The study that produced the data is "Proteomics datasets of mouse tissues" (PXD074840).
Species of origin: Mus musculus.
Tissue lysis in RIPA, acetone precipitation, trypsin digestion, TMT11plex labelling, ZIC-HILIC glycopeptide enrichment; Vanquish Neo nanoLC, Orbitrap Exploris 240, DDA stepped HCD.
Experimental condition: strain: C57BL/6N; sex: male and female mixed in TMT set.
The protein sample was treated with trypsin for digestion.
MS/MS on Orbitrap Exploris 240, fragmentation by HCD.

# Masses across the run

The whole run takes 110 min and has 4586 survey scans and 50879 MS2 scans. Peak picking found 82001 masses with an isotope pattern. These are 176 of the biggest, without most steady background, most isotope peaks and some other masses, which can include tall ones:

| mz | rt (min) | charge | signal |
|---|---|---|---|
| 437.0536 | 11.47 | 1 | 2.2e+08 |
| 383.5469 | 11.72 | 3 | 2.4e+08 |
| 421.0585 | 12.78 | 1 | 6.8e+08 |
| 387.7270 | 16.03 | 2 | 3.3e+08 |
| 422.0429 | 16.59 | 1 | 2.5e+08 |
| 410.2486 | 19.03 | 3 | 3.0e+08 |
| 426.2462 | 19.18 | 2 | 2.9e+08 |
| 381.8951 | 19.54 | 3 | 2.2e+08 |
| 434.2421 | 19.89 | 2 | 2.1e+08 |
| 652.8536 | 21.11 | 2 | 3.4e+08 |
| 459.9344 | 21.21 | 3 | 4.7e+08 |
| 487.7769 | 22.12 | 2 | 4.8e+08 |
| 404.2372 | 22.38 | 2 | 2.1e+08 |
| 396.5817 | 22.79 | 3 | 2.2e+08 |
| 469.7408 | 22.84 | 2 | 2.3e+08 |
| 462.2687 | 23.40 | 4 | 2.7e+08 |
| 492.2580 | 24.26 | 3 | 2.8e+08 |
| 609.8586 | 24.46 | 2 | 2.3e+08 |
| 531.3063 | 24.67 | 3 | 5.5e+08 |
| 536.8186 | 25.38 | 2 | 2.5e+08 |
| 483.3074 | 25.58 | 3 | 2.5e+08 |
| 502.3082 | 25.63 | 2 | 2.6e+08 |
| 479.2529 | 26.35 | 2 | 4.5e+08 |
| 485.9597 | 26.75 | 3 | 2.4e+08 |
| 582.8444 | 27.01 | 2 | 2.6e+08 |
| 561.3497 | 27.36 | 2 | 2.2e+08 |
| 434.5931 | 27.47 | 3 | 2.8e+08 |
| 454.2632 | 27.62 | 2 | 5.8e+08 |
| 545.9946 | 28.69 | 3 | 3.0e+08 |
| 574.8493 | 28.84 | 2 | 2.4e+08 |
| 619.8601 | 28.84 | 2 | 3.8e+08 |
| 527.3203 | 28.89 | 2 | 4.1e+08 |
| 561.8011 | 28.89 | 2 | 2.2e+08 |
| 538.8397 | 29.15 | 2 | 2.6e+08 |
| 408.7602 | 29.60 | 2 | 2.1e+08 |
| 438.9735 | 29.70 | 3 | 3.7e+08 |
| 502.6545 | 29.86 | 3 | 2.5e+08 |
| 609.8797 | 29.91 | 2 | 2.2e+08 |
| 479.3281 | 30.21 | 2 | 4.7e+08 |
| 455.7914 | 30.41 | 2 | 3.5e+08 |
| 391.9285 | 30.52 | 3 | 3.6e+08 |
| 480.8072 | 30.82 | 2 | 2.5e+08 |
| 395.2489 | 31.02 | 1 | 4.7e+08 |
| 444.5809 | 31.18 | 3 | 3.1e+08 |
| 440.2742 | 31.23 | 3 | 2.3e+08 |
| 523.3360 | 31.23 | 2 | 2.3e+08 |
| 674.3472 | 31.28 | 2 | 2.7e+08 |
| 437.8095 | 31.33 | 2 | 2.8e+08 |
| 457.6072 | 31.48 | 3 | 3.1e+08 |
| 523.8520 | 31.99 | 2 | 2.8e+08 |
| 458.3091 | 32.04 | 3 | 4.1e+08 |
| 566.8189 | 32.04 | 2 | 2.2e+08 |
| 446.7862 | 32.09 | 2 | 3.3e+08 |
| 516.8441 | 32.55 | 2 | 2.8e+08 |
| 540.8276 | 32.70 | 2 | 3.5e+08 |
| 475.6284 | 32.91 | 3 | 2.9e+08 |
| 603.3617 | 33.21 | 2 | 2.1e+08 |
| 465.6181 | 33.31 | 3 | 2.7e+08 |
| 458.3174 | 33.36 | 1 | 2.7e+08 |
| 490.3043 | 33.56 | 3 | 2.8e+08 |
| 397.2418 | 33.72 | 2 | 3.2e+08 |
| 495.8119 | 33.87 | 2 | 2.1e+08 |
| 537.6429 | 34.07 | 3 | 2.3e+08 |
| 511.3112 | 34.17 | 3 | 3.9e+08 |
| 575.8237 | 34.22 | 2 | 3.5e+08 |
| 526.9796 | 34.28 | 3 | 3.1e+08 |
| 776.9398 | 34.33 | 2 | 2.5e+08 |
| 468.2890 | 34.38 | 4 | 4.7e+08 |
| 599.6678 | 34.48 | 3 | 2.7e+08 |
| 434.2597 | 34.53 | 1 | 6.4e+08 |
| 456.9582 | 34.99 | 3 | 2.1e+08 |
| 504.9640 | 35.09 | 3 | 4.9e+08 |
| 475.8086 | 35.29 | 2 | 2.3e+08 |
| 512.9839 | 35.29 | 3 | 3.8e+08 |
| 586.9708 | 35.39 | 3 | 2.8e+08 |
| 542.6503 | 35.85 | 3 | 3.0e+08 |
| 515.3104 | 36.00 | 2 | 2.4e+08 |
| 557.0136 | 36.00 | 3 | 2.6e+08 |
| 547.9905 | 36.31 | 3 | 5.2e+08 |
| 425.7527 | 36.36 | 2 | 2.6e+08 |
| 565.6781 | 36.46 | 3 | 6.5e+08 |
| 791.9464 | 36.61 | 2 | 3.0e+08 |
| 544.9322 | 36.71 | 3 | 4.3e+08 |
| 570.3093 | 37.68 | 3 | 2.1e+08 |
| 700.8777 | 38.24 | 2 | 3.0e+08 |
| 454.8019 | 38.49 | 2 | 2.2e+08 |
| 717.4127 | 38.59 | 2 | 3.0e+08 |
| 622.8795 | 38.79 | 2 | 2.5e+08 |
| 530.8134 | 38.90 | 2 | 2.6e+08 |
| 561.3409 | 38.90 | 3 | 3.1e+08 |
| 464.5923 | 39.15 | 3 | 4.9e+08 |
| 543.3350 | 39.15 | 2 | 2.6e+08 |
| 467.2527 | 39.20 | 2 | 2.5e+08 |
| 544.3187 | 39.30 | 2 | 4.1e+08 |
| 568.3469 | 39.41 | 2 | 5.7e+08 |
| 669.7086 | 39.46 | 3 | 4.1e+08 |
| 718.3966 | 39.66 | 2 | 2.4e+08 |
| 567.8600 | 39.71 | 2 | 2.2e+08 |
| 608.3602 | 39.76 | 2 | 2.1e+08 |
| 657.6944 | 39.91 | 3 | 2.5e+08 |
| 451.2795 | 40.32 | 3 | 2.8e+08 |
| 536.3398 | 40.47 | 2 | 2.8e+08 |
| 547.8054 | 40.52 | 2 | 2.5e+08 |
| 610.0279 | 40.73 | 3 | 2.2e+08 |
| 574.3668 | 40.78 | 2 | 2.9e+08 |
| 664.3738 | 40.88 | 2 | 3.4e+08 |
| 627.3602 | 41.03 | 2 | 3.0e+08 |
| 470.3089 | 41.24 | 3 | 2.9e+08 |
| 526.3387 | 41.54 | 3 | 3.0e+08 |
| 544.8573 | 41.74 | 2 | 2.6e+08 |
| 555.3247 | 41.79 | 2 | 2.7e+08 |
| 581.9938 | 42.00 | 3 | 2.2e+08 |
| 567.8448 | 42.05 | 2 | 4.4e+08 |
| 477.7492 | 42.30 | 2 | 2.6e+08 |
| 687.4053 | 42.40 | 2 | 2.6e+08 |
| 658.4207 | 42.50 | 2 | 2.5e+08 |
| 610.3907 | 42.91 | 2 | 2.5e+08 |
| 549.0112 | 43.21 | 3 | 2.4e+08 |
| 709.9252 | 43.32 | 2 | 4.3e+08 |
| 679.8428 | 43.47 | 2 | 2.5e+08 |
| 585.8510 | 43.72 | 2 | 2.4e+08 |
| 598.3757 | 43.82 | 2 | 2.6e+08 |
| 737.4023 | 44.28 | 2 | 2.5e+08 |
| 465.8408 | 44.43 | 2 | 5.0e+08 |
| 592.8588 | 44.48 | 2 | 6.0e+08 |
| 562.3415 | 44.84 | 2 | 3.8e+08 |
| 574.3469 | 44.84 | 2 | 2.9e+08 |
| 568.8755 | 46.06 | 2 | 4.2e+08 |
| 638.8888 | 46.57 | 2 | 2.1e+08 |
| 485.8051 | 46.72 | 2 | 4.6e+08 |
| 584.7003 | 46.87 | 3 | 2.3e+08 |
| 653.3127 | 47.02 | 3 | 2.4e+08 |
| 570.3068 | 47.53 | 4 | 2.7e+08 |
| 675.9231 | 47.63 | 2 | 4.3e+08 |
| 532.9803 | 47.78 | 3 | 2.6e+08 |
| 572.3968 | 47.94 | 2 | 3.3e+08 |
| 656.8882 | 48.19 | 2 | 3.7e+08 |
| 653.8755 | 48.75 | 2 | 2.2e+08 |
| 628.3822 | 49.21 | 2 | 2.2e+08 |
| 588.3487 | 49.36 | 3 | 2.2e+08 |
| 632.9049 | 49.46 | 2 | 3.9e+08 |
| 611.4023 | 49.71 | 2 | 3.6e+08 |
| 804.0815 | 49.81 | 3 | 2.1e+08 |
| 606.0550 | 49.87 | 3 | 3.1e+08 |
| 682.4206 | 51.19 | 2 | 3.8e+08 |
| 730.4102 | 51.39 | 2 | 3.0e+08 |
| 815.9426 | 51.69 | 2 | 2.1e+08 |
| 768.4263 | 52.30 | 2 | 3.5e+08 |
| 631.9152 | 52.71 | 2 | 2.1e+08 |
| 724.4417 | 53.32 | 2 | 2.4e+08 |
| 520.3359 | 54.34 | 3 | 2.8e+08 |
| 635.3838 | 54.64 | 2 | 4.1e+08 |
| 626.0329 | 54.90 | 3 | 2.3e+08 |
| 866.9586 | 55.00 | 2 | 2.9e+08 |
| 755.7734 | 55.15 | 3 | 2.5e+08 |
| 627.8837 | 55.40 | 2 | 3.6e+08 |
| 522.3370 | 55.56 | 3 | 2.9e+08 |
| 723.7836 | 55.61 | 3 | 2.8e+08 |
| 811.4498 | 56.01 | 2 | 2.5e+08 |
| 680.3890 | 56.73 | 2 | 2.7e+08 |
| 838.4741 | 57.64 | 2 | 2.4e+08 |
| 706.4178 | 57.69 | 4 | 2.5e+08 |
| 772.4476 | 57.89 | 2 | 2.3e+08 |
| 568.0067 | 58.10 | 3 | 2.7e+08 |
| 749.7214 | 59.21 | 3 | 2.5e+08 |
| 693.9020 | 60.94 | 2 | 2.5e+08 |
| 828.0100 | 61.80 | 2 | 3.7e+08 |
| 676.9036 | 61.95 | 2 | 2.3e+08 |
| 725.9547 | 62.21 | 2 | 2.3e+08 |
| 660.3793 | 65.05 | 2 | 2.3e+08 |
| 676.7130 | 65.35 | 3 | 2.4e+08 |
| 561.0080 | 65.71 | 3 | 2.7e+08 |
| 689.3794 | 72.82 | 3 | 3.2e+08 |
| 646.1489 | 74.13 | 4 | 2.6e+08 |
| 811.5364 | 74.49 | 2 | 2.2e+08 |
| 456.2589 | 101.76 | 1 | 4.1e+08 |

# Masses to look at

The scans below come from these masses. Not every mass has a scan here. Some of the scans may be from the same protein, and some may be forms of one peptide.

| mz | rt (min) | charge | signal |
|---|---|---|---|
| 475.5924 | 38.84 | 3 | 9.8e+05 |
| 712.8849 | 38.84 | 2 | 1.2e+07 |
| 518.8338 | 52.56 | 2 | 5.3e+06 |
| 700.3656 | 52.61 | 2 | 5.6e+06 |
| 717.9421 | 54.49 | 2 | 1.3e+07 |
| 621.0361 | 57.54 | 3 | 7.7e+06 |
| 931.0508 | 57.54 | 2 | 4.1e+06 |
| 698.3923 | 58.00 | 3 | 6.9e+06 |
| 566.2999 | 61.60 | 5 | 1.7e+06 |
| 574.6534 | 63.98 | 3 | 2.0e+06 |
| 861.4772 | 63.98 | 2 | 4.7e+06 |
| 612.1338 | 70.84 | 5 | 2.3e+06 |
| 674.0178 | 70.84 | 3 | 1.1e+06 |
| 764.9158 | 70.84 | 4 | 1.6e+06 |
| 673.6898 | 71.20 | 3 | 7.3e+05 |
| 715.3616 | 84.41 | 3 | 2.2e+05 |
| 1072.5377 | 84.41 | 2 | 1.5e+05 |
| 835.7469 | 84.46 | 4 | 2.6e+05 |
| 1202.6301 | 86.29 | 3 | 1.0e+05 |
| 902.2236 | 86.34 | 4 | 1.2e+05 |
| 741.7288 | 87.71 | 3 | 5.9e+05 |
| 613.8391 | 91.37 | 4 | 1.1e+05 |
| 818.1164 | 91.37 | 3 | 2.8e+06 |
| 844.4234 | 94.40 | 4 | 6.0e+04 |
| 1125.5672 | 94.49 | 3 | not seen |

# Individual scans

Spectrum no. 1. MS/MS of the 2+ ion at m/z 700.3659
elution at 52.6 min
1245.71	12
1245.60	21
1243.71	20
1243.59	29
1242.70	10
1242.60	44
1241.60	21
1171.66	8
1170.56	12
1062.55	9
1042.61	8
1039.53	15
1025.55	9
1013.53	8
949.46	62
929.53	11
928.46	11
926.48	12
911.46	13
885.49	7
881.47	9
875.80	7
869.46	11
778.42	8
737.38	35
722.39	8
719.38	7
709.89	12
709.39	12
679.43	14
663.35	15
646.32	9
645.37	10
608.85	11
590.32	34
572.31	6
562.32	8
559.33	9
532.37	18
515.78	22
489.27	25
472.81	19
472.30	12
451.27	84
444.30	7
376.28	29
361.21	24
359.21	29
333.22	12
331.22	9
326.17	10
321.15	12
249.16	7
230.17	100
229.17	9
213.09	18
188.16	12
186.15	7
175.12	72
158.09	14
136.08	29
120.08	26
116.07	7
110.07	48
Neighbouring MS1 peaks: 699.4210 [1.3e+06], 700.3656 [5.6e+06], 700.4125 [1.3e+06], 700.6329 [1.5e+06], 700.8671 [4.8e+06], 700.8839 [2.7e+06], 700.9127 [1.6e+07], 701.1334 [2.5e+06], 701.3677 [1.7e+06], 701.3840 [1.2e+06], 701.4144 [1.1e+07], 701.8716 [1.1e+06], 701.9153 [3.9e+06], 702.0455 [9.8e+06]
Shortlist:
* (tmt)-MQTFPDLYR, firm
Explained peaks: tag ion (230.17) | y3 (451.27) | y1 (175.12) | b6 (949.46) | b4 (737.38) | b3 (590.32) | Imm-Y (136.08) | Imm-F (120.08) | b2 (489.27) | b1 (361.21) | internal PD (213.09) | y5 (663.35) | y8 (1039.53) | y1-NH3 (158.09) | y7 (911.46) | y2-NH3 (321.15) | a1 (333.22) | a4 (709.39) | internal PDL (326.17) | y5-NH3 (646.32) | b7 (1062.55) | a3 (562.32) | b4-H2O (719.38) | b3-H2O (572.31)

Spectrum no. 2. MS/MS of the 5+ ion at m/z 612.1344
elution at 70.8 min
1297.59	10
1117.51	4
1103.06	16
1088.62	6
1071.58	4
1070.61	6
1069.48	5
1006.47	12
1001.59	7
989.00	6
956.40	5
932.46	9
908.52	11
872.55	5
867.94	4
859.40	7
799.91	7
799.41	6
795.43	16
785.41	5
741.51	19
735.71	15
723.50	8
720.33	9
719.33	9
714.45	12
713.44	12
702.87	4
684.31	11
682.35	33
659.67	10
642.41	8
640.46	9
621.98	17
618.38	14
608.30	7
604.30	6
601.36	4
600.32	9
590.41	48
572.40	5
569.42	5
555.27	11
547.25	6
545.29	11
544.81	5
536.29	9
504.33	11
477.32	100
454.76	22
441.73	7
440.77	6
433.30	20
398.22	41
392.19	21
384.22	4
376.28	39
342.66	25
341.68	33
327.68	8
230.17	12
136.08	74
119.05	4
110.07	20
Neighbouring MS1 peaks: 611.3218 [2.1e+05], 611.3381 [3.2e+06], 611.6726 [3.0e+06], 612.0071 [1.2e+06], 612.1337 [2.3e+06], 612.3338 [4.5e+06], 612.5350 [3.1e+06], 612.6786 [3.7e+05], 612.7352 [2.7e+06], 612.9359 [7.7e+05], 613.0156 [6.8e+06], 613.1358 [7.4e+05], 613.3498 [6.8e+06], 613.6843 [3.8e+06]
Shortlist:
* (tmt)-WEHLIYQFGGHHELIDYVITK(tmt), firm
Explained peaks: y2 (477.32) | Imm-Y (136.08) | y3 (590.41) | b4++ (398.22) | y1 (376.28) | b3++ (341.68) | b3 (682.35) | b5++ (454.76) | Imm-H (110.07) | b13+++ (621.98) | b16++ (1103.06) | b4 (795.43) | b16+++ (735.71) | tag ion (230.17) | b2 (545.29) | b5 (908.52) | b14+++ (659.67) | b13++ (932.46) | b7++ (600.32) | b6++ (536.29) | b11++ iso1 (799.91) | b11++ (799.41) | b14++ (989.00) | y3-H2O (572.40) | b6 (1071.58) | b12++ (867.94)
Probable second peptide in the scan: (tmt)-LLLATMESMNAGK(tmt) (3+, m/z 613.02): y2 (433.30) | y3 (504.33) | b3 (569.42) | y4 (618.38) | b4 (640.46) | b5 (741.51) | b6 (872.55) | b7 (1001.59) | b8 (1088.62)

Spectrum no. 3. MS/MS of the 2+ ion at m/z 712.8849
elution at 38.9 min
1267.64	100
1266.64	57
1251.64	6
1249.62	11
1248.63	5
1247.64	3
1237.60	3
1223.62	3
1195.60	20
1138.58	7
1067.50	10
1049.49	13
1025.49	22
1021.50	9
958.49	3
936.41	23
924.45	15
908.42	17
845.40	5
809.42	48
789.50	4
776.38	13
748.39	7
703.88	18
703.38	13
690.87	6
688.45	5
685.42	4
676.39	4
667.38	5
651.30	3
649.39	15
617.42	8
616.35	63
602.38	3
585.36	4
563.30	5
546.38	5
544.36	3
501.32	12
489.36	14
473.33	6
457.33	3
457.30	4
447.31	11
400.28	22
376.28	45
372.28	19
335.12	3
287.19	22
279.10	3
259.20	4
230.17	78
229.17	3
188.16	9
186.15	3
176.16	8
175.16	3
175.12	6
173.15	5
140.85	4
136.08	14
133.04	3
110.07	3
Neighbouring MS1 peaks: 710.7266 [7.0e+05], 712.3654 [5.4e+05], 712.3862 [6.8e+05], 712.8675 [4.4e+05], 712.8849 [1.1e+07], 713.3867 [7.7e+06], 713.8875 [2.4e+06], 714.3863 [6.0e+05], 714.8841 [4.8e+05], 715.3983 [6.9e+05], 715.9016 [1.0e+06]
Shortlist:
* (tmt)-GLTDC(cam)C(cam)LK(tmt), firm
Explained peaks: tag ion (230.17) | b4 (616.35) | y4 (809.42) | y1 (376.28) | b6 (936.41) | b1 (287.19) | y6 (1025.49) | b2 (400.28) | a2 (372.28) | prec-H2O++ (703.88) | a6 (908.42) | y3 (649.39) | y5 (924.45) | y2 (489.36) | b5 (776.38) | b7 (1049.49) | b3 (501.32) | a7 (1021.50) | a5 (748.39) | y7 (1138.58) | a3 (473.33) | a1 (259.20) | Imm-C(cam) (133.04)

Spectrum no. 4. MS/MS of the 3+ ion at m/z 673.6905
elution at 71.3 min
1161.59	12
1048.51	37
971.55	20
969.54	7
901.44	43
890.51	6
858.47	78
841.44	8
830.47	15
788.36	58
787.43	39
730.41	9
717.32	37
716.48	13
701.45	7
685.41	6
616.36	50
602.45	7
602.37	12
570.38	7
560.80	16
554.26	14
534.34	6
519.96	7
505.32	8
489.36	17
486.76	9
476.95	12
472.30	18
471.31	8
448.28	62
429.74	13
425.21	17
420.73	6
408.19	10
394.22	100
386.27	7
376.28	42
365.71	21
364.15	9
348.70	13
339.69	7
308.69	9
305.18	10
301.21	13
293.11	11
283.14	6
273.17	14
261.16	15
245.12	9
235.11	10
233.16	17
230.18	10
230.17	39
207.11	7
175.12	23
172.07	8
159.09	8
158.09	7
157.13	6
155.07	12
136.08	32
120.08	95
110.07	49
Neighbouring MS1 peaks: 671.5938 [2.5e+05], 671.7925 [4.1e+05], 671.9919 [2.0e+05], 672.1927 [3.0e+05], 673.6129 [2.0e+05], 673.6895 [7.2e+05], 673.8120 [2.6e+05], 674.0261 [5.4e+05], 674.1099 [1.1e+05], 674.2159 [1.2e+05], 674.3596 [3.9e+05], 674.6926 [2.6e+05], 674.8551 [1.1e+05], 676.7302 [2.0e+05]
Shortlist:
* (tmt)-AFPANGALFLAYEYSR, firm
Explained peaks: Imm-F (120.08) | b7 (858.47) | b2 (448.28) | y6 (788.36) | b4 (616.36) | y7 (901.44) | tag ion (230.17) | b6 (787.43) | y5 (717.32) | y8 (1048.51) | Imm-Y (136.08) | y1 (175.12) | b8 (971.55) | y3 (425.21) | internal LF-CO (233.16) | internal LF (261.16) | a7 (830.47) | y4 (554.26) | b1 (301.21) | y9 (1161.59) | internal YE (293.11) | internal AY (235.11) | y3-NH3 (408.19) | internal AYE (364.15) | b5 (730.41) | y2-NH3 (245.12) | internal NG (172.07) | b7-NH3 (841.44) | internal AY-CO (207.11) | y1-NH3 (158.09) | internal PAN (283.14)

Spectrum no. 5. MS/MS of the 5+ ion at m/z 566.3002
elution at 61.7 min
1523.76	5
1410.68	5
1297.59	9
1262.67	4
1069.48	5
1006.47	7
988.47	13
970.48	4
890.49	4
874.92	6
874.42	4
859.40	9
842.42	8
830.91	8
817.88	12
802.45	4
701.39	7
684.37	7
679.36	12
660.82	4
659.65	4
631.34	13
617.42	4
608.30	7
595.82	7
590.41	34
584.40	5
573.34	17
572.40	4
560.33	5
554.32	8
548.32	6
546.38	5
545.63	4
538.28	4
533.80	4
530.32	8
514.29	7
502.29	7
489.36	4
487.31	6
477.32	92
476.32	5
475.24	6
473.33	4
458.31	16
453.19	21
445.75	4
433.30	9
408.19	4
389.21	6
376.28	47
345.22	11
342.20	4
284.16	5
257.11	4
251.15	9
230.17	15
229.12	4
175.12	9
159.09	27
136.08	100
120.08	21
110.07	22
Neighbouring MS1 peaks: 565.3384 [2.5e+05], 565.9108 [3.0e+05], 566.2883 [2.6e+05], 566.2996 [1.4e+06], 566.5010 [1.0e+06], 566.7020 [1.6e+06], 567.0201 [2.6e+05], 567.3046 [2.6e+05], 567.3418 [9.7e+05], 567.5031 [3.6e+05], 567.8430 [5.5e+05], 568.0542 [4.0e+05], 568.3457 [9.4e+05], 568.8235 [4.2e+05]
Relative to scan 2, the neutral mass is about 229.17 Da lighter. Shared peaks include scan 2's y1, y2 and y3. Shifted by that mass, divided by the ion's charge: scan 2's b3 to 453.19, b5 to 679.36, b6 to 842.42, b13++ to 817.88, b14++ to 874.42.
Shortlist:
* WEHLIYQFGGHHELIDYVITK(tmt), firm
Explained peaks: Imm-Y (136.08) | y2 (477.32) | y1 (376.28) | y3 (590.41) | Imm-W (159.09) | Imm-H (110.07) | b3 (453.19) | Imm-F (120.08) | tag ion (230.17) | b16++ (988.47) | b5 (679.36) | b13++ (817.88) | internal HL (251.15) | b6 (842.42) | b14++ iso1 (874.92) | internal ID (229.12) | b14++ (874.42) | b7 (970.48) | y3-H2O (572.40)

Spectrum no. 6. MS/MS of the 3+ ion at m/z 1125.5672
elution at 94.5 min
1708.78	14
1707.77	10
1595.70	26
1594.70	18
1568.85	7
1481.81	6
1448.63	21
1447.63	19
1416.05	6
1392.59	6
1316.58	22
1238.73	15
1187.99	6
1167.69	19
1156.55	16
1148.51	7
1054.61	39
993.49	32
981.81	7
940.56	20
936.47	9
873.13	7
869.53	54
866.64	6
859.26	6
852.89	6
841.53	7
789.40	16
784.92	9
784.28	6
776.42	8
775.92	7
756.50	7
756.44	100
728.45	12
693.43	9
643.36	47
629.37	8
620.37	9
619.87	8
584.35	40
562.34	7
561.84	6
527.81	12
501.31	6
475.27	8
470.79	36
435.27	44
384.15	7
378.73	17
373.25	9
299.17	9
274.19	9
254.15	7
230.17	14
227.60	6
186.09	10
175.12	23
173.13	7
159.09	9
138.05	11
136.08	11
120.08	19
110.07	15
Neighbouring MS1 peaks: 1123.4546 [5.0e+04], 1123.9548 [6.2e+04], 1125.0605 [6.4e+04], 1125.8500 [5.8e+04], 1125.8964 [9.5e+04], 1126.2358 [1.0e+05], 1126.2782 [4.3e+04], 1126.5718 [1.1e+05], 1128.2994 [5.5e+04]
Shortlist:
* (tmt)-GTSPALIANIAENSVLFMC(cam)YGFC(cam)QQVVR, firm
Explained peaks: b6 (756.44) | b7 (869.53) | b5 (643.36) | b9 (1054.61) | y8 (993.49) | y12 iso1 (1595.70) | y1 (175.12) | y10 (1316.58) | y11 iso1 (1448.63) | b8 (940.56) | b10 (1167.69) | Imm-F (120.08) | y11 (1447.63) | y12 (1594.70) | y6 (789.40) | y9 (1156.55) | b11 (1238.73) | y13 iso1 (1708.78) | tag ion (230.17) | a6 (728.45) | Imm-Y (136.08) | y13 (1707.77) | internal AN (186.09) | internal IAN (299.17) | y7 (936.47) | y3 (373.25) | y2 (274.19) | b3 (475.27) | y5 (629.37) | b14 (1568.85) | a7 (841.53) | b13 (1481.81) | y4 (501.31)

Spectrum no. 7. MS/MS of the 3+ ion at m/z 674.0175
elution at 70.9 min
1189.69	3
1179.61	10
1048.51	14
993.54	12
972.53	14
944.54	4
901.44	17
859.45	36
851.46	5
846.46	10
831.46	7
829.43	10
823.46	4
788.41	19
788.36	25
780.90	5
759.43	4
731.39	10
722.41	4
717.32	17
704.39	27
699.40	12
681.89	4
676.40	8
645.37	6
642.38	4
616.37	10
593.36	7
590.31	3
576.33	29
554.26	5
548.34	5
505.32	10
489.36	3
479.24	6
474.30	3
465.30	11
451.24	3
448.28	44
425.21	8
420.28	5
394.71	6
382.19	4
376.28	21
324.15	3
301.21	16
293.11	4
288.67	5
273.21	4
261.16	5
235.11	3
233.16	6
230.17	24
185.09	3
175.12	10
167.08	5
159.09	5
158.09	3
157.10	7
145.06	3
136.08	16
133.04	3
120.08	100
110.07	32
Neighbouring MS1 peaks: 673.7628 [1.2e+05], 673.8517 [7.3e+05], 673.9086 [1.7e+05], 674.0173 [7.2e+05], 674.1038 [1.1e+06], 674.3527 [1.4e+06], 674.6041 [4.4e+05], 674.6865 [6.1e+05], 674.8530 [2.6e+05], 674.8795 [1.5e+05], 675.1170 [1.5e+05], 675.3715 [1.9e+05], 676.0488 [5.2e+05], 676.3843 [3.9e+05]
Against scan 4, this peptide measures about 0.98 Da heavier. Shared peaks include that scan's b4, y1, y3, y4, y5, y6, y7 and y8. Shifted by that mass: scan 4's b5 to 731.39, b6 to 788.41, b7 to 859.45, b8 to 972.53.
Shortlist:
* (tmt)-AFPAN(deam)GALFLAYEYSR, firm
Explained peaks: Imm-F (120.08) | b2 (448.28) | b7 (859.45) | y6 (788.36) | tag ion (230.17) | b6 (788.41) | y5 (717.32) | y7 (901.44) | b1 (301.21) | Imm-Y (136.08) | b8 (972.53) | y8 (1048.51) | y1 (175.12) | b4 (616.37) | b5 (731.39) | y3 (425.21) | a7 (831.46) | internal LF-CO (233.16) | y4 (554.26) | a2 (420.28) | internal LF (261.16) | a8 (944.54) | a1 (273.21) | internal YE (293.11) | internal AY (235.11) | y1-NH3 (158.09)

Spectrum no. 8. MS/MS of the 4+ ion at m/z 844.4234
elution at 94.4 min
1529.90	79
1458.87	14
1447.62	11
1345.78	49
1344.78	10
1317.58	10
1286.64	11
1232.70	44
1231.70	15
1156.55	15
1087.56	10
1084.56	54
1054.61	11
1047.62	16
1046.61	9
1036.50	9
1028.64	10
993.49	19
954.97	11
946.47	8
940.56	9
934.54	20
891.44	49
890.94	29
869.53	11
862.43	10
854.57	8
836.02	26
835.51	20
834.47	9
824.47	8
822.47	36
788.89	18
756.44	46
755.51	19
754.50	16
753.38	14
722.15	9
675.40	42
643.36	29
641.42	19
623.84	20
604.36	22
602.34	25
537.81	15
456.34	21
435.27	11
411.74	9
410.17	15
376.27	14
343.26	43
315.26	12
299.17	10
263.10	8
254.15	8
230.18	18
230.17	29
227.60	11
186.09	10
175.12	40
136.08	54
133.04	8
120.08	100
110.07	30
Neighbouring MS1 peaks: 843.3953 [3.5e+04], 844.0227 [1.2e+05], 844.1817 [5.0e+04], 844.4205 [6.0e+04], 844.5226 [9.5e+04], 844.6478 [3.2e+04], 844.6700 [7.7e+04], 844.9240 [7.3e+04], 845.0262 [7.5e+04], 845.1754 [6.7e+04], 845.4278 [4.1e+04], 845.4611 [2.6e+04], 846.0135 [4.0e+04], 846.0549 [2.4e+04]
Same neutral mass as scan 6, in a different charge state and at about the same time. Recurring here: scan 6's b6, b7, b8, b9, y1, y8, y9 and y11.
Shortlist:
* (tmt)-GTSPALIANIAENSVLFMC(cam)YGFC(cam)QQVVR, good
Explained peaks: Imm-F (120.08) | Imm-Y (136.08) | b6 (756.44) | y1 (175.12) | tag ion (230.17) | b5 (643.36) | y8 (993.49) | y9 (1156.55) | b7 (869.53) | b9 (1054.61) | y11 (1447.62) | internal IAN (299.17) | b8 (940.56) | Imm-C(cam) (133.04)
Probable second peptide in the scan: (tmt)-LIGQIVSSITASLR (2+, m/z 844.02): b4 (641.42) | b5 (754.50) | y8 (834.47) | y10 (1046.61) | y12 (1231.70) | y13 (1344.78)

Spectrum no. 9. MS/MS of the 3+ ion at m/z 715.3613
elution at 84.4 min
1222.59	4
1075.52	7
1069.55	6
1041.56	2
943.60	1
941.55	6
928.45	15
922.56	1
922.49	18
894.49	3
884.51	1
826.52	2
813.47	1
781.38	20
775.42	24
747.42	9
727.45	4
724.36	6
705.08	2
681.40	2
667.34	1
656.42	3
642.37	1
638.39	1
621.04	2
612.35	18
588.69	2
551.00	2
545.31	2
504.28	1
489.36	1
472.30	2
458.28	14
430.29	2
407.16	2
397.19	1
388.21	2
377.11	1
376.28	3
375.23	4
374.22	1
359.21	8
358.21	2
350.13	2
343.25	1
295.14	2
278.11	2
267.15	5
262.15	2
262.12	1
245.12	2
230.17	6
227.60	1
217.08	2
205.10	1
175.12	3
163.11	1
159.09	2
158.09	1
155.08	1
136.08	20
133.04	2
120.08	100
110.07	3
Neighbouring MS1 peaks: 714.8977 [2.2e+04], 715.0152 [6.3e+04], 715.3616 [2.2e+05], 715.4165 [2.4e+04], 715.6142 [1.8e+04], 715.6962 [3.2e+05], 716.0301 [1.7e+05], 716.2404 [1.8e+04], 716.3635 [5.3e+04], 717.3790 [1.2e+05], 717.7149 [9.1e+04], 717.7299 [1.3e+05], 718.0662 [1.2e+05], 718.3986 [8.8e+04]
Shortlist:
* (tmt)-EVPGYFFFFGGYELSR, firm
Explained peaks: Imm-F (120.08) | b5 (775.42) | y7 (781.38) | Imm-Y (136.08) | b6 (922.49) | b4 (612.35) | y8 (928.45) | b2 (458.28) | a5 (747.42) | b1 (359.21) | y9 (1075.52) | tag ion (230.17) | b7 (1069.55) | y6 (724.36) | internal FF-CO (267.15) | y10 (1222.59) | y3 (375.23) | y1 (175.12) | a6 (894.49) | a7 (1041.56) | y2 (262.15) | y2-NH3 (245.12) | internal GYE (350.13) | internal GGYE (407.16) | a2 (430.29) | y3-NH3 (358.21) | internal FF (295.14) | internal GGY (278.11) | y1-NH3 (158.09) | y4 (504.28) | y5 (667.34) | internal FG (205.10) | internal FGG (262.12) | internal PG (155.08)

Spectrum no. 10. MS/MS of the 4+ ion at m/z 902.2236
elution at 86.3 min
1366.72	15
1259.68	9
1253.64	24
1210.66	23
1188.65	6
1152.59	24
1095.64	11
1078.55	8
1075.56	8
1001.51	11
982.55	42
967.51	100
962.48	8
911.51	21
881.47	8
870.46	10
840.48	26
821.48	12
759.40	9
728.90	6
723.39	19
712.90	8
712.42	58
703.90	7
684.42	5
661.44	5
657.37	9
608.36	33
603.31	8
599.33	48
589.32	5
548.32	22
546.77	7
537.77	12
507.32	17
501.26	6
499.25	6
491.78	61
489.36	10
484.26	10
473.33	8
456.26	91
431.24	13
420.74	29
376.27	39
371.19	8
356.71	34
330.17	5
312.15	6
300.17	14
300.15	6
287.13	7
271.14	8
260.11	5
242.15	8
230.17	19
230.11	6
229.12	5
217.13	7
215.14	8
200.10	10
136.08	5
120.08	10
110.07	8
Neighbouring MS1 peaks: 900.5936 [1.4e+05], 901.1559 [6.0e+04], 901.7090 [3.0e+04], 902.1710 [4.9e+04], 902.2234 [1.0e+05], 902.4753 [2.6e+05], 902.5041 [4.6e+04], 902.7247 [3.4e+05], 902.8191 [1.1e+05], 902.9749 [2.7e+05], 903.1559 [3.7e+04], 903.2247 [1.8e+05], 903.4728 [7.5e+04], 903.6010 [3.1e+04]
Shortlist:
* (tmt)-SNPAIQAAIDLTAGAAGGTAC(cam)VLTGQPFDTMK(tmt), firm
Explained peaks: y6 (967.51) | b5 (712.42) | b4 (599.33) | b8 (982.55) | y1 (376.27) | y3 (608.36) | b6 (840.48) | y8 (1152.59) | y9 (1253.64) | b10 (1210.66) | b7 (911.51) | y4 (723.39) | tag ion (230.17) | y2 (507.32) | y10 (1366.72) | b2 (431.24) | b9 (1095.64) | y5 (870.46) | internal QA (200.10) | y6++ (484.26) | Imm-F (120.08) | internal IQ (242.15) | internal QAA (271.14) | internal LT (215.14) | internal AAID (371.19) | y7-NH3 (1078.55) | internal TGQ (287.13) | internal TAG (230.11) | internal AID (300.15) | internal DLT-H2O (312.15) | internal ID (229.12) | a5 (684.42) | internal C(cam)V (260.11) | internal DLT (330.17)

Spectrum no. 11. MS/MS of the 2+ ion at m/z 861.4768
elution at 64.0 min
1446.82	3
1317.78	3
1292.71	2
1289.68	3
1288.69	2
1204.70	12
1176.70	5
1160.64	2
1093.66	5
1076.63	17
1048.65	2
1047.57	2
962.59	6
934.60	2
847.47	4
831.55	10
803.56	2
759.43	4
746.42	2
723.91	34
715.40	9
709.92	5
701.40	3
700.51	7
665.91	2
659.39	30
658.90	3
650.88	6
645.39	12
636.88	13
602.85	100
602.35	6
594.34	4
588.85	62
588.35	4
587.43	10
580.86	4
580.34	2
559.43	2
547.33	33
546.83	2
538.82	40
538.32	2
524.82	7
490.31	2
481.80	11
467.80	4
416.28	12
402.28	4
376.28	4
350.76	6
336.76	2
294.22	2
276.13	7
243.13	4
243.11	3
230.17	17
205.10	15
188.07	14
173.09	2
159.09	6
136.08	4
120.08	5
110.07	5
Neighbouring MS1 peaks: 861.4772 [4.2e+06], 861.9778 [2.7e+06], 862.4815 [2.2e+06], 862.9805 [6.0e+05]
Shortlist:
* (tmt)-K(tmt)LMMNQLEAW, firm
Explained peaks: b6++ (602.85) | b5++ (538.82) | b8++ (723.91) | b7++ (659.39) | b5 (1076.63) | tag ion (230.17) | y1 (205.10) | b6 (1204.70) | b3 (831.55) | b1 (587.43) | b8-NH3++ (715.40) | y2 (276.13) | b2 (700.51) | Imm-W (159.09) | b4 (962.59) | b7-NH3++ (650.88) | a6 (1176.70) | b9++ (759.43) | b6-NH3++ (594.34) | internal LE (243.13) | internal NQ (243.11) | b7 (1317.78) | b8 (1446.82) | a4 (934.60) | a3 (803.56) | a5 (1048.65) | a1 (559.43)

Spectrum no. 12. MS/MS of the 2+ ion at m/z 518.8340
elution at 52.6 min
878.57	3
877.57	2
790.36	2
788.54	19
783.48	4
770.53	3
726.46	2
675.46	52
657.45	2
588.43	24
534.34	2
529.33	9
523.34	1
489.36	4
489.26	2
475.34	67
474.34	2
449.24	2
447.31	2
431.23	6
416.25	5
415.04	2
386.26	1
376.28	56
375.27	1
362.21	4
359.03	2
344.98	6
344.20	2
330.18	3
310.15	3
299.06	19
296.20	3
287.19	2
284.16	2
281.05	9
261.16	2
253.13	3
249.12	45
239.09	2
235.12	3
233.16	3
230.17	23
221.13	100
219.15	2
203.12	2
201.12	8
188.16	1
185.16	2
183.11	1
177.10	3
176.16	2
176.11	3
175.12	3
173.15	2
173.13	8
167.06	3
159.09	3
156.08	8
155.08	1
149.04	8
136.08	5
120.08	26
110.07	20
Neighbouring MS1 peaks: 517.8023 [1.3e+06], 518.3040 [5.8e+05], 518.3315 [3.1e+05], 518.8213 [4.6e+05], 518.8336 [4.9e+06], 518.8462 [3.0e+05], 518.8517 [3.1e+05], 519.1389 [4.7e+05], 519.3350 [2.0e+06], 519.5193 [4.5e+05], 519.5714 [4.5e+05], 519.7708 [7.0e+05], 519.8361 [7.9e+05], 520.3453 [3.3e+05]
Shortlist:
* TFLSIVK(tmt), firm
Explained peaks: a2 (221.13) | y2 (475.34) | y1 (376.28) | y4 (675.46) | b2 (249.12) | Imm-F (120.08) | y3 (588.43) | tag ion (230.17) | y5 (788.54) | internal LS (201.12) | internal LS-CO (173.13) | b4-H2O (431.23) | b3 (362.21) | internal FL-CO (233.16) | y5-H2O (770.53) | b4 (449.24) | internal FL (261.16) | b3-H2O (344.20) | y4-H2O (657.45) | internal LS-H2O (183.11) | y5-NH3++ (386.26)

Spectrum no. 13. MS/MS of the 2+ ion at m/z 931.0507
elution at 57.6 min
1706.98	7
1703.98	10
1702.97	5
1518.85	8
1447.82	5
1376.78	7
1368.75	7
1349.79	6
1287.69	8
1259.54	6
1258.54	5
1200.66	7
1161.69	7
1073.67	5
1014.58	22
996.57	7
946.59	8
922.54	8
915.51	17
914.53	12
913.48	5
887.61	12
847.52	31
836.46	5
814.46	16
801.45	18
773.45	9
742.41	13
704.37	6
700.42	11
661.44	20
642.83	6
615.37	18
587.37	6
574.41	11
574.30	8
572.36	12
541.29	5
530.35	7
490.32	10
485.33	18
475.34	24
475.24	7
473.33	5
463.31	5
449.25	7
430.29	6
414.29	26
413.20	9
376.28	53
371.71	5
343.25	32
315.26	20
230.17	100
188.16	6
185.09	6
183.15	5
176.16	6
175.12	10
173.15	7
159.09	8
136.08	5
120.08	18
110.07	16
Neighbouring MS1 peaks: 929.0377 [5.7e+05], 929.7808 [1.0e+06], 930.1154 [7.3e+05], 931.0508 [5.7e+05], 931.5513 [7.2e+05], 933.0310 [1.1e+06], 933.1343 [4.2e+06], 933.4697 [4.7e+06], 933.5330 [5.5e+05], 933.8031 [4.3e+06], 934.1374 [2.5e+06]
Shortlist:
* (tmt)-IAASQNTVWSVVK(tmt), firm
Explained peaks: tag ion (230.17) | y1 (376.28) | b1 (343.25) | y5 (847.52) | b2 (414.29) | y2 (475.34) | b8 (1014.58) | y4 (661.44) | a1 (315.26) | b3 (485.33) | b7 (915.51) | b6 (814.46) | b4 (572.36) | b5 (700.42) | y3 (574.41) | b10 (1287.69) | Imm-W (159.09) | y6 (946.59) | y12 (1518.85) | prec-NH3++ (922.54) | y10 (1376.78) | b9 (1200.66) | y8 (1161.69) | b11-H2O (1368.75) | b8-H2O (996.57) | y11 (1447.82)

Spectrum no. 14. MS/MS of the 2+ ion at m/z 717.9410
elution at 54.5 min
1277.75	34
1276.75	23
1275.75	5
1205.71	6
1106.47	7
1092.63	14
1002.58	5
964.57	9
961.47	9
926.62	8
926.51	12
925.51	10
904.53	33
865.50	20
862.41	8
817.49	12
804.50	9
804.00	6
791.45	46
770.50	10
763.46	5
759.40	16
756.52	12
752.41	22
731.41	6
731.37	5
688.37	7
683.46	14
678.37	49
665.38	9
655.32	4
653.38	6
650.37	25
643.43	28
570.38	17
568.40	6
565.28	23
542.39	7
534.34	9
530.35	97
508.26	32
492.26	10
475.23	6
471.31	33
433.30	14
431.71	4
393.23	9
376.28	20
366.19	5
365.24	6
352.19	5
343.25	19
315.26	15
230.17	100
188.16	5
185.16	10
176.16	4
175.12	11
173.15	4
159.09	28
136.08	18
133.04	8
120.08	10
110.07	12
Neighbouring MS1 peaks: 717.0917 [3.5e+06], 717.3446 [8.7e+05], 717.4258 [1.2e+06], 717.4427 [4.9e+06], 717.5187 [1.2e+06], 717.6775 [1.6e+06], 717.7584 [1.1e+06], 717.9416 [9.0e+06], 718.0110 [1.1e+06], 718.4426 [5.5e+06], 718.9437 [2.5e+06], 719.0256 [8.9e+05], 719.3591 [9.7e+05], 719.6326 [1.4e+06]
Shortlist:
* (tmt)-IQVLSMTGK(tmt), firm
Explained peaks: tag ion (230.17) | b2 (471.31) | y5 (752.41) | y1 (376.28) | y6 (865.50) | b1 (343.25) | b3 (570.38) | a1 (315.26) | b4 (683.46) | y2 (433.30) | y8 (1092.63) | b5 (770.50) | y3 (534.34) | y7 (964.57) | y4 (665.38) | a3 (542.39) | b7 (1002.58)
Probable second peptide in the scan: (tmt)-IQC(cam)GAWVC(cam)YQYPGYR (3+, m/z 717.34): y1 (175.12) | y4 (492.26) | y5 (655.32) | b4 (688.37) | b5 (759.40) | y8 (1106.47)

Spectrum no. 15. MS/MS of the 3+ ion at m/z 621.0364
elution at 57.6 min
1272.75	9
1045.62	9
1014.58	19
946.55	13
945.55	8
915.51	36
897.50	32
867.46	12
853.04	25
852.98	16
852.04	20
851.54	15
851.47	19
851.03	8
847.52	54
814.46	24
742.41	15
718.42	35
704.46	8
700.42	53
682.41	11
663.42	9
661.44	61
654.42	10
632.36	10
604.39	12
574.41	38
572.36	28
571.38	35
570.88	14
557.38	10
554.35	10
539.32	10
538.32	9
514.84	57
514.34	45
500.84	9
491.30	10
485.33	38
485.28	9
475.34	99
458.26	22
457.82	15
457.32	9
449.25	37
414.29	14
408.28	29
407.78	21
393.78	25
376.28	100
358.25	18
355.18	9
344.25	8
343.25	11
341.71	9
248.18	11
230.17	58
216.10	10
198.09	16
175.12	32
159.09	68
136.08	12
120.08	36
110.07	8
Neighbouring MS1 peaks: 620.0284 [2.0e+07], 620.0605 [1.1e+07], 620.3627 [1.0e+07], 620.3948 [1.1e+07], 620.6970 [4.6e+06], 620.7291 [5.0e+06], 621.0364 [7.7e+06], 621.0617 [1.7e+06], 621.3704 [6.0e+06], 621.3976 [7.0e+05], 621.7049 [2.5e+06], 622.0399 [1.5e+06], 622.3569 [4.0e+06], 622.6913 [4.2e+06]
The same neutral mass as scan 13, at another charge and at about the same time. The peaks in common include scan 13's b6, b7, b8, y1, y2, y3, y4 and y5.
Shortlist:
* (tmt)-IAASQNTVWSVVK(tmt), firm
Explained peaks: y1 (376.28) | y2 (475.34) | Imm-W (159.09) | y4 (661.44) | tag ion (230.17) | y5 (847.52) | b5 (700.42) | y3 (574.41) | b3 (485.33) | b7 (915.51) | b7-H2O (897.50) | b4 (572.36) | b6 (814.46) | b8 (1014.58) | internal SQ-H2O (198.09) | b2 (414.29) | b5-H2O (682.41) | b1 (343.25) | y3-NH3 (557.38) | internal SQ (216.10) | b4-H2O (554.35)

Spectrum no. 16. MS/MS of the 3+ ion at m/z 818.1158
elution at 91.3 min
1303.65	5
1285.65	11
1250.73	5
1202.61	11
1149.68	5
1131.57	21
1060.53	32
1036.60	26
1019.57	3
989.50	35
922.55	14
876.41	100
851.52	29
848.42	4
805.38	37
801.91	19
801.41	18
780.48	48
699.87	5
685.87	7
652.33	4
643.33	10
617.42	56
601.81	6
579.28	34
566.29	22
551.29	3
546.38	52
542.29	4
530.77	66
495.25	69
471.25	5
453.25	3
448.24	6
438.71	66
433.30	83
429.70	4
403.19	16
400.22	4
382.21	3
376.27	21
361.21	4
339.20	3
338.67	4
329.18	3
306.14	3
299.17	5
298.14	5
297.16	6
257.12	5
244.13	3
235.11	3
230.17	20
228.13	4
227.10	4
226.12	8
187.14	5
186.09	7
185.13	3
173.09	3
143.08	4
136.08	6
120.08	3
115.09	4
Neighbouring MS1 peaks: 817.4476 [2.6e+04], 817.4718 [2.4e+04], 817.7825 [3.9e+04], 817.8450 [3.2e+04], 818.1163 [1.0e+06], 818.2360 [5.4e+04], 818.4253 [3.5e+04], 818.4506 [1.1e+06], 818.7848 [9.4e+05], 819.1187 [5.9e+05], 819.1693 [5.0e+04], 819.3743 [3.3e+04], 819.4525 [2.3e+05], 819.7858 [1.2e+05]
Shortlist:
* (tmt)-MSMPEALAAATINAAYALGK(tmt), firm
Explained peaks: b6 (876.41) | y2 (433.30) | y4 (617.42) | y3 (546.38) | y5 (780.48) | b5 (805.38) | b7 (989.50) | b3 (579.28) | b8 (1060.53) | y6 (851.52) | y8 (1036.60) | y1 (376.27) | b9 (1131.57) | tag ion (230.17) | y7 (922.55) | b11-H2O (1285.65) | b10 (1202.61) | internal AAT-H2O (226.12) | internal NA (186.09) | Imm-Y (136.08) | b2 (448.24) | internal NAA (257.12) | internal INA (299.17) | y9 (1149.68) | y10 (1250.73) | b11 (1303.65) | internal PEA (298.14) | internal AA (143.08) | internal ATIN (400.22) | a6 (848.42) | internal IN (228.13) | internal PE (227.10) | internal AA-CO (115.09) | b1 (361.21) | internal AT (173.09) | internal AL (185.13) | internal TIN (329.18) | internal AAY (306.14) | internal AY (235.11) | y8-NH3 (1019.57) | a3 (551.29) | internal AAT (244.13)

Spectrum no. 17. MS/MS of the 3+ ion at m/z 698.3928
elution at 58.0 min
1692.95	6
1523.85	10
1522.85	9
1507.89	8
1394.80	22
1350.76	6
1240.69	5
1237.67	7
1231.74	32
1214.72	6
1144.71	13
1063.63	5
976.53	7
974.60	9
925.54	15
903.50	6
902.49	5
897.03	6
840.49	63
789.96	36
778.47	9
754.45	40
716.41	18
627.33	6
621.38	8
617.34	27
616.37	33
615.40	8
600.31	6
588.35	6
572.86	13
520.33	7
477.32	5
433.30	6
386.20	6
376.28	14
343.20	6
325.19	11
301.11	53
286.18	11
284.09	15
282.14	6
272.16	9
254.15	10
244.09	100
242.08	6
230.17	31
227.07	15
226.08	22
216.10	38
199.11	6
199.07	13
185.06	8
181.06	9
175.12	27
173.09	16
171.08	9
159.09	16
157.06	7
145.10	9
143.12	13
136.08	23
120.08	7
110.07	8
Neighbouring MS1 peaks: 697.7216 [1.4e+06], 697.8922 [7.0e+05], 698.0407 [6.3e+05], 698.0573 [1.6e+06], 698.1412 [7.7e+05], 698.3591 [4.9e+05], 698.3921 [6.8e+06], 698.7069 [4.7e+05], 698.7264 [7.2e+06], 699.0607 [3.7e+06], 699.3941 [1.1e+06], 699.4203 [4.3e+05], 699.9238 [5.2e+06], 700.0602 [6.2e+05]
Shortlist:
* NEGITALYSGLK(tmt)PTMIR, firm
Explained peaks: b2 (244.09) | y13++ (840.49) | b3 (301.11) | y11++ (754.45) | a2 (216.10) | y12++ (789.96) | y9++ (616.37) | y9 (1231.74) | tag ion (230.17) | y5 (617.34) | y1 (175.12) | Imm-Y (136.08) | b2-H2O (226.08) | y10 (1394.80) | internal TA (173.09) | b2-NH3 (227.07) | y15++ (925.54) | b3-NH3 (284.09) | y8 (1144.71) | y8++ (572.86) | internal ITA (286.18) | internal GIT-H2O (254.15) | internal GIT (272.16) | y6 (974.60) | internal TA-CO (145.10) | internal SGLK(tmt) (615.40) | y11 (1507.89) | internal GITA (343.20) | y14++ (897.03) | y9-NH3 (1214.72) | y5-NH3 (600.31) | internal PT (199.11)

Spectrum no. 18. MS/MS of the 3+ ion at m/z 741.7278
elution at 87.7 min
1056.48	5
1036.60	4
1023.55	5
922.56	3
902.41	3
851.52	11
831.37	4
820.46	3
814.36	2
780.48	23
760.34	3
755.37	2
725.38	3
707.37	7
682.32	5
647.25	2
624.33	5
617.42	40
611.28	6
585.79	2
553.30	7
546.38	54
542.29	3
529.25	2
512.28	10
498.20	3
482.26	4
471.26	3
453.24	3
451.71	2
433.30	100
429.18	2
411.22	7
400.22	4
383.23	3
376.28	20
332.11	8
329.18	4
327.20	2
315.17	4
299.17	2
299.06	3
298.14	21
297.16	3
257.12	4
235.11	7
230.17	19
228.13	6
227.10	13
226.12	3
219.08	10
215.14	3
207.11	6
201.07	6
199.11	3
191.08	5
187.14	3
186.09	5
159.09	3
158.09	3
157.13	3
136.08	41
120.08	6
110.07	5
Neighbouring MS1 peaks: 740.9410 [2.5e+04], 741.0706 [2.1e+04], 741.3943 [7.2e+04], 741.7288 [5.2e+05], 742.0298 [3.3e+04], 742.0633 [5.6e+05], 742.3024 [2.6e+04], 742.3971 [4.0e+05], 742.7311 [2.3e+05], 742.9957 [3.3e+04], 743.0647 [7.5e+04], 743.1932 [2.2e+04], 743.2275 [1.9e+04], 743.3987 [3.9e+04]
Compared with scan 16, the neutral mass is about 229.16 Da lighter. The peaks in common include scan 16's y1, y2, y3, y4, y5, y6, y7 and y8. Shifted by that mass: scan 16's b2 to 219.08, b6 to 647.25, b7 to 760.34, b8 to 831.37, b9 to 902.41.
Shortlist:
* MSMPEALAAATINAAYALGK(tmt), firm
Explained peaks: y2 (433.30) | y3 (546.38) | Imm-Y (136.08) | y4 (617.42) | y5 (780.48) | internal PEA (298.14) | y1 (376.28) | tag ion (230.17) | internal PE (227.10) | y6 (851.52) | b2 (219.08) | b3-H2O (332.11) | internal PEALAA (553.30) | internal PEAL (411.22) | internal AY (235.11) | internal AY-CO (207.11) | b2-H2O (201.07) | internal IN (228.13) | internal NA (186.09) | b11-H2O (1056.48) | a2 (191.08) | internal NAA (257.12) | internal PEALA (482.26) | internal TIN (329.18) | internal ATIN (400.22) | y8 (1036.60) | b8 (831.37) | internal AAAT (315.17) | internal PE-CO (199.11) | y7 (922.56) | internal NA-CO (158.09) | b7 (760.34) | internal TI (215.14) | b9 (902.41) | internal TI-CO (187.14) | internal MPEA (429.18) | internal INA (299.17) | internal ALAA (327.20) | b6 (647.25)

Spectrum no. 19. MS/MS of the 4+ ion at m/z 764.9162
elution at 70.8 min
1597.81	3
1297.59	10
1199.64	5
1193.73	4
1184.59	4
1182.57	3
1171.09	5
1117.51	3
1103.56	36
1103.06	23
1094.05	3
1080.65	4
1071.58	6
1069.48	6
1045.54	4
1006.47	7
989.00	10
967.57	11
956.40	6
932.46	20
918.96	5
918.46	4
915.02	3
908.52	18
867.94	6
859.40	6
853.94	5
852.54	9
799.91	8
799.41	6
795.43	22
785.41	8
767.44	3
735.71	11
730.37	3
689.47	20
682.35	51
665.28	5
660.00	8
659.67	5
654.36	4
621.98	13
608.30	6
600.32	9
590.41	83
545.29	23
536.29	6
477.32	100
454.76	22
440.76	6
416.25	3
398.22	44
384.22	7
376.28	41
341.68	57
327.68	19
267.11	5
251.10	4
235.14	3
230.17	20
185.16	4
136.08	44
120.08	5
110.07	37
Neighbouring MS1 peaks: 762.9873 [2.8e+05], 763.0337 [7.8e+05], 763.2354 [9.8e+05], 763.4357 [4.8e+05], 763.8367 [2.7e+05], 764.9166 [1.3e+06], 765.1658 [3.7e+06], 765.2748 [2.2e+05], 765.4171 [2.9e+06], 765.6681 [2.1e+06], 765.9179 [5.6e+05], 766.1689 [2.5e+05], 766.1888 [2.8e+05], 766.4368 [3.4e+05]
Same neutral mass as scan 2, in a different charge state and at about the same time. The peaks in common include that scan's b13+++, b14++, b14+++, b16++, b16+++, y1, y2 and y3.
Shortlist:
* (tmt)-WEHLIYQFGGHHELIDYVITK(tmt), firm
Explained peaks: y2 (477.32) | y3 (590.41) | b3++ (341.68) | b3 (682.35) | Imm-Y (136.08) | b4++ (398.22) | y1 (376.28) | Imm-H (110.07) | b16++ iso1 (1103.56) | b2 (545.29) | b16++ (1103.06) | b5++ (454.76) | b4 (795.43) | tag ion (230.17) | b13++ (932.46) | y4 (689.47) | b5 (908.52) | b13+++ (621.98) | y6 (967.57) | b16+++ (735.71) | b14++ (989.00) | b7++ (600.32) | y5 (852.54) | b14+++ iso1 (660.00) | b11++ iso1 (799.91) | b12++ (867.94) | b11++ (799.41) | b6++ (536.29) | b6 (1071.58) | b14+++ (659.67) | Imm-F (120.08) | internal EH (267.11) | b7 (1199.64) | a3 (654.36) | b15++ (1045.54) | y8 (1193.73) | y7 (1080.65) | b17++ (1184.59) | a4 (767.44) | b1 (416.25) | b16-H2O++ (1094.05) | b11 (1597.81)

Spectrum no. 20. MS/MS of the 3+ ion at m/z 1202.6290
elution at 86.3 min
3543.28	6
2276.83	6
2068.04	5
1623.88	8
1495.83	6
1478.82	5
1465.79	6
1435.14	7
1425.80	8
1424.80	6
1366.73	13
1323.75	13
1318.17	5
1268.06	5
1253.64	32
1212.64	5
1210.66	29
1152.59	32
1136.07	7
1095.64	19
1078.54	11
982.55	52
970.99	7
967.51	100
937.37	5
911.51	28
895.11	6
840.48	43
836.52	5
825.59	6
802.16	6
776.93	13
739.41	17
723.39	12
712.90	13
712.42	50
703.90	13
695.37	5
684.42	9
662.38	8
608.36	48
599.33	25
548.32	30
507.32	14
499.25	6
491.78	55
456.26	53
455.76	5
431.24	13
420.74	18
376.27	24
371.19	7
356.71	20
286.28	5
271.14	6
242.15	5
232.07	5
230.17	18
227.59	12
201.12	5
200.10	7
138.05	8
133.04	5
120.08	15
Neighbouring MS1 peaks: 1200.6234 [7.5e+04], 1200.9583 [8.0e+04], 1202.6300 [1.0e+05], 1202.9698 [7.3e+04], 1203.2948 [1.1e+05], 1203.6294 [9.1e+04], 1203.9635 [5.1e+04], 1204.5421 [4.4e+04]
The same neutral mass as scan 10, at another charge and at about the same time. Shared peaks include that scan's y1, y2, y3, y4, y6, y8, y9 and y10.
Shortlist:
* (tmt)-SNPAIQAAIDLTAGAAGGTAC(cam)VLTGQPFDTMK(tmt), firm
Explained peaks: y6 (967.51) | b8 (982.55) | b5 (712.42) | y3 (608.36) | b6 (840.48) | y8 (1152.59) | y9 (1253.64) | b10 (1210.66) | b7 (911.51) | b4 (599.33) | y1 (376.27) | b9 (1095.64) | tag ion (230.17) | Imm-F (120.08) | y2 (507.32) | y10 (1366.73) | b11 (1323.75) | b2 (431.24) | y4 (723.39) | y7-NH3 (1078.54) | a5 (684.42) | b15 (1623.88) | b12 iso1 (1425.80) | internal AAID (371.19) | internal QA (200.10) | b12 (1424.80) | internal QAA (271.14) | y11 (1465.79) | b13 (1495.83) | internal IQ (242.15) | Imm-C(cam) (133.04) | internal AC(cam) (232.07)

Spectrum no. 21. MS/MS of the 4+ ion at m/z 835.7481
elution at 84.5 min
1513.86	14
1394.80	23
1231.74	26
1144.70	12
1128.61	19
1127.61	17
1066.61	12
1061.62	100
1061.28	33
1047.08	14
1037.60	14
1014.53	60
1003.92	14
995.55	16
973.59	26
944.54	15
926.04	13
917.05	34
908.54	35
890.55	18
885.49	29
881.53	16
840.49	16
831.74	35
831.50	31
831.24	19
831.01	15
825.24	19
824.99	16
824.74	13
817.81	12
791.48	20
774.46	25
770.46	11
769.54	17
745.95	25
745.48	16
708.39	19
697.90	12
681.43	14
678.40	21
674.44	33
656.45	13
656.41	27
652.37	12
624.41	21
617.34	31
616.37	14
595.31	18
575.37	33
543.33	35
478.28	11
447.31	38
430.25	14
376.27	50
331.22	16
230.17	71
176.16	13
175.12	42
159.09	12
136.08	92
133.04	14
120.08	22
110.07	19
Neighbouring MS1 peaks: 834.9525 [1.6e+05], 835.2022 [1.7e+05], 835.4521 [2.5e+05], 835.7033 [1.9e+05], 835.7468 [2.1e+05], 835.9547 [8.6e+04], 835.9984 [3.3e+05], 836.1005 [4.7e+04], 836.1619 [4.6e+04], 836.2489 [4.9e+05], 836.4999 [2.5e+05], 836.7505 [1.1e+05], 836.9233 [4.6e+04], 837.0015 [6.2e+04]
Against scan 17, this peptide measures about 1246.81 Da heavier. Recurring here: that scan's y1, y5, y8, y9, y9++, y10 and y13++.
Shortlist:
* (tmt)-TFLSIVK(tmt)NEGITALYSGLK(tmt)PTMIR, firm
Explained peaks: Imm-Y (136.08) | tag ion (230.17) | y1 (175.12) | b19+++ (908.54) | b13++ (917.05) | prec-NH3++++ (831.50) | y5 (617.34) | y9 (1231.74) | b14++ (973.59) | b10++ (774.46) | b9++ (745.95) | y10 (1394.80) | Imm-F (120.08) | b4 (678.40) | b7++ (624.41) | b5 (791.48) | prec-H2O++++ (831.24) | b6 (890.55) | y13++ (840.49) | b1 (331.22) | b12++ (881.53) | b11++ (831.01) | b8++ (681.43) | y17++ (1047.08) | y9++ (616.37) | y23+++ (1003.92) | y8 (1144.70) | y10++ (697.90) | b2 (478.28)
Probable second peptide in the scan: (tmt)-EAILNDEIYC(cam)PPETAVLLASYAVQAK(tmt) (4+, m/z 834.95): y1 (376.27) | b2 (430.25) | y2 (447.31) | b3 (543.33) | y3 (575.37) | b4 (656.41) | y4 (674.44) | y5 (745.48) | b5 (770.46) | b6 (885.49) | b7 (1014.53) | y8 (1066.61) | b8 (1127.61)

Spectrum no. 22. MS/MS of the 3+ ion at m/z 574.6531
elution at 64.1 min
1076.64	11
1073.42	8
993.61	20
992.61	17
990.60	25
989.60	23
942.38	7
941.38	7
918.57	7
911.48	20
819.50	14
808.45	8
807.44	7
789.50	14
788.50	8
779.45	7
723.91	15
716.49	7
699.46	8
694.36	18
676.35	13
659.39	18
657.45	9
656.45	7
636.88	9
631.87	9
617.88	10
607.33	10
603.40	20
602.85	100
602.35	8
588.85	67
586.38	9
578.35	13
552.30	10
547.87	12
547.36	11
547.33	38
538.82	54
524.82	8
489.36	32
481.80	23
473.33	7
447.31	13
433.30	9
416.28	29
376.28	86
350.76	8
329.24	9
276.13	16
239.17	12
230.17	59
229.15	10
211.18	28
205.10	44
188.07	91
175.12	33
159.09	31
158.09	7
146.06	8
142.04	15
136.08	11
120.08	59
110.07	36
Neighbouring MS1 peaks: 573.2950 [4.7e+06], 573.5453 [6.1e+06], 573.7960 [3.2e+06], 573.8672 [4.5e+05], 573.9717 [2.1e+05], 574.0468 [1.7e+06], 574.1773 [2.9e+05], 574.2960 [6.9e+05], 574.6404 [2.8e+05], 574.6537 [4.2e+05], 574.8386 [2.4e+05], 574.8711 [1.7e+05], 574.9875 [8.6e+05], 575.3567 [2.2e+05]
The same neutral mass as scan 11, at another charge and at about the same time. Recurring here: scan 11's b5, b5++, b6++, b7++, b8++, y1 and y2.
Shortlist:
* (tmt)-K(tmt)LMMNQLEAW, firm
Explained peaks: b6++ (602.85) | tag ion (230.17) | b5++ (538.82) | y1 (205.10) | Imm-W (159.09) | b3++ (416.28) | b4++ (481.80) | b7++ (659.39) | y2 (276.13) | b8++ (723.91) | b5 (1076.64) | b2++ (350.76)

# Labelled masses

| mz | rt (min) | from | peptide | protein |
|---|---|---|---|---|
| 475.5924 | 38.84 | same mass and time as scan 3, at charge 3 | (tmt)-GLTDC(cam)C(cam)LK(tmt) | Slc25a15 |
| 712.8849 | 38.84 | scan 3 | (tmt)-GLTDC(cam)C(cam)LK(tmt) | Slc25a15 |
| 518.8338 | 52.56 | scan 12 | TFLSIVK(tmt) | Slc25a15 |
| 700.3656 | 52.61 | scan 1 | (tmt)-MQTFPDLYR | Slc25a15 |
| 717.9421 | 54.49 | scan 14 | (tmt)-IQVLSMTGK(tmt) | Slc25a15 |
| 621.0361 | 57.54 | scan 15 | (tmt)-IAASQNTVWSVVK(tmt) | Slc25a15 |
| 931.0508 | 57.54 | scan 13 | (tmt)-IAASQNTVWSVVK(tmt) | Slc25a15 |
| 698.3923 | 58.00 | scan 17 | NEGITALYSGLK(tmt)PTMIR | Slc25a15 |
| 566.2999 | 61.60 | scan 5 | WEHLIYQFGGHHELIDYVITK(tmt) | Amdhd1 |
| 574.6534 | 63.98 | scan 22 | (tmt)-K(tmt)LMMNQLEAW | Slc25a15 |
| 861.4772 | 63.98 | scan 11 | (tmt)-K(tmt)LMMNQLEAW | Slc25a15 |
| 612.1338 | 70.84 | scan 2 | (tmt)-WEHLIYQFGGHHELIDYVITK(tmt) | Amdhd1 |
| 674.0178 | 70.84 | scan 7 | (tmt)-AFPAN(deam)GALFLAYEYSR | Slc25a15 |
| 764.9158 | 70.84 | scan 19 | (tmt)-WEHLIYQFGGHHELIDYVITK(tmt) | Amdhd1 |
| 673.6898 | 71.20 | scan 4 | (tmt)-AFPANGALFLAYEYSR | Slc25a15 |
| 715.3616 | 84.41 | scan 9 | (tmt)-EVPGYFFFFGGYELSR | Slc25a15 |
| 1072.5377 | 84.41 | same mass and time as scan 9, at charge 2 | (tmt)-EVPGYFFFFGGYELSR | Slc25a15 |
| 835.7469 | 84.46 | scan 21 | (tmt)-TFLSIVK(tmt)NEGITALYSGLK(tmt)PTMIR | Slc25a15 |
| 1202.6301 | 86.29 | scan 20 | (tmt)-SNPAIQAAIDLTAGAAGGTAC(cam)VLTGQPFDTMK(tmt) | Slc25a15 |
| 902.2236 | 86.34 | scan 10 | (tmt)-SNPAIQAAIDLTAGAAGGTAC(cam)VLTGQPFDTMK(tmt) | Slc25a15 |
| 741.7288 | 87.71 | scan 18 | MSMPEALAAATINAAYALGK(tmt) | Amdhd1 |
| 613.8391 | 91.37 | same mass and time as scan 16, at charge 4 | (tmt)-MSMPEALAAATINAAYALGK(tmt) | Amdhd1 |
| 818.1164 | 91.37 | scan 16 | (tmt)-MSMPEALAAATINAAYALGK(tmt) | Amdhd1 |
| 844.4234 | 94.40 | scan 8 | (tmt)-GTSPALIANIAENSVLFMC(cam)YGFC(cam)QQVVR | Slc25a15 |
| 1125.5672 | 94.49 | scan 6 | (tmt)-GTSPALIANIAENSVLFMC(cam)YGFC(cam)QQVVR | Slc25a15 |

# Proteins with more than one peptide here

- Scans 1, 3, 4, 6, 7, 8, 9, 10, 11, 12, 13, 14, 15, 17, 20, 21 and 22: 12 peptides of Mitochondrial ornithine transporter 1 (Slc25a15, Q9WVD5). These scans cover residues 3-34, 37-53, 66-93, 146-158, 180-195, 237-245 and 252-301 of its 301 residues.
- Scans 2, 5, 16, 18 and 19: 2 peptides of Probable imidazolonepropionase (Amdhd1, Q9DBA8). These scans cover residues 357-376 and 399-419 of its 426 residues.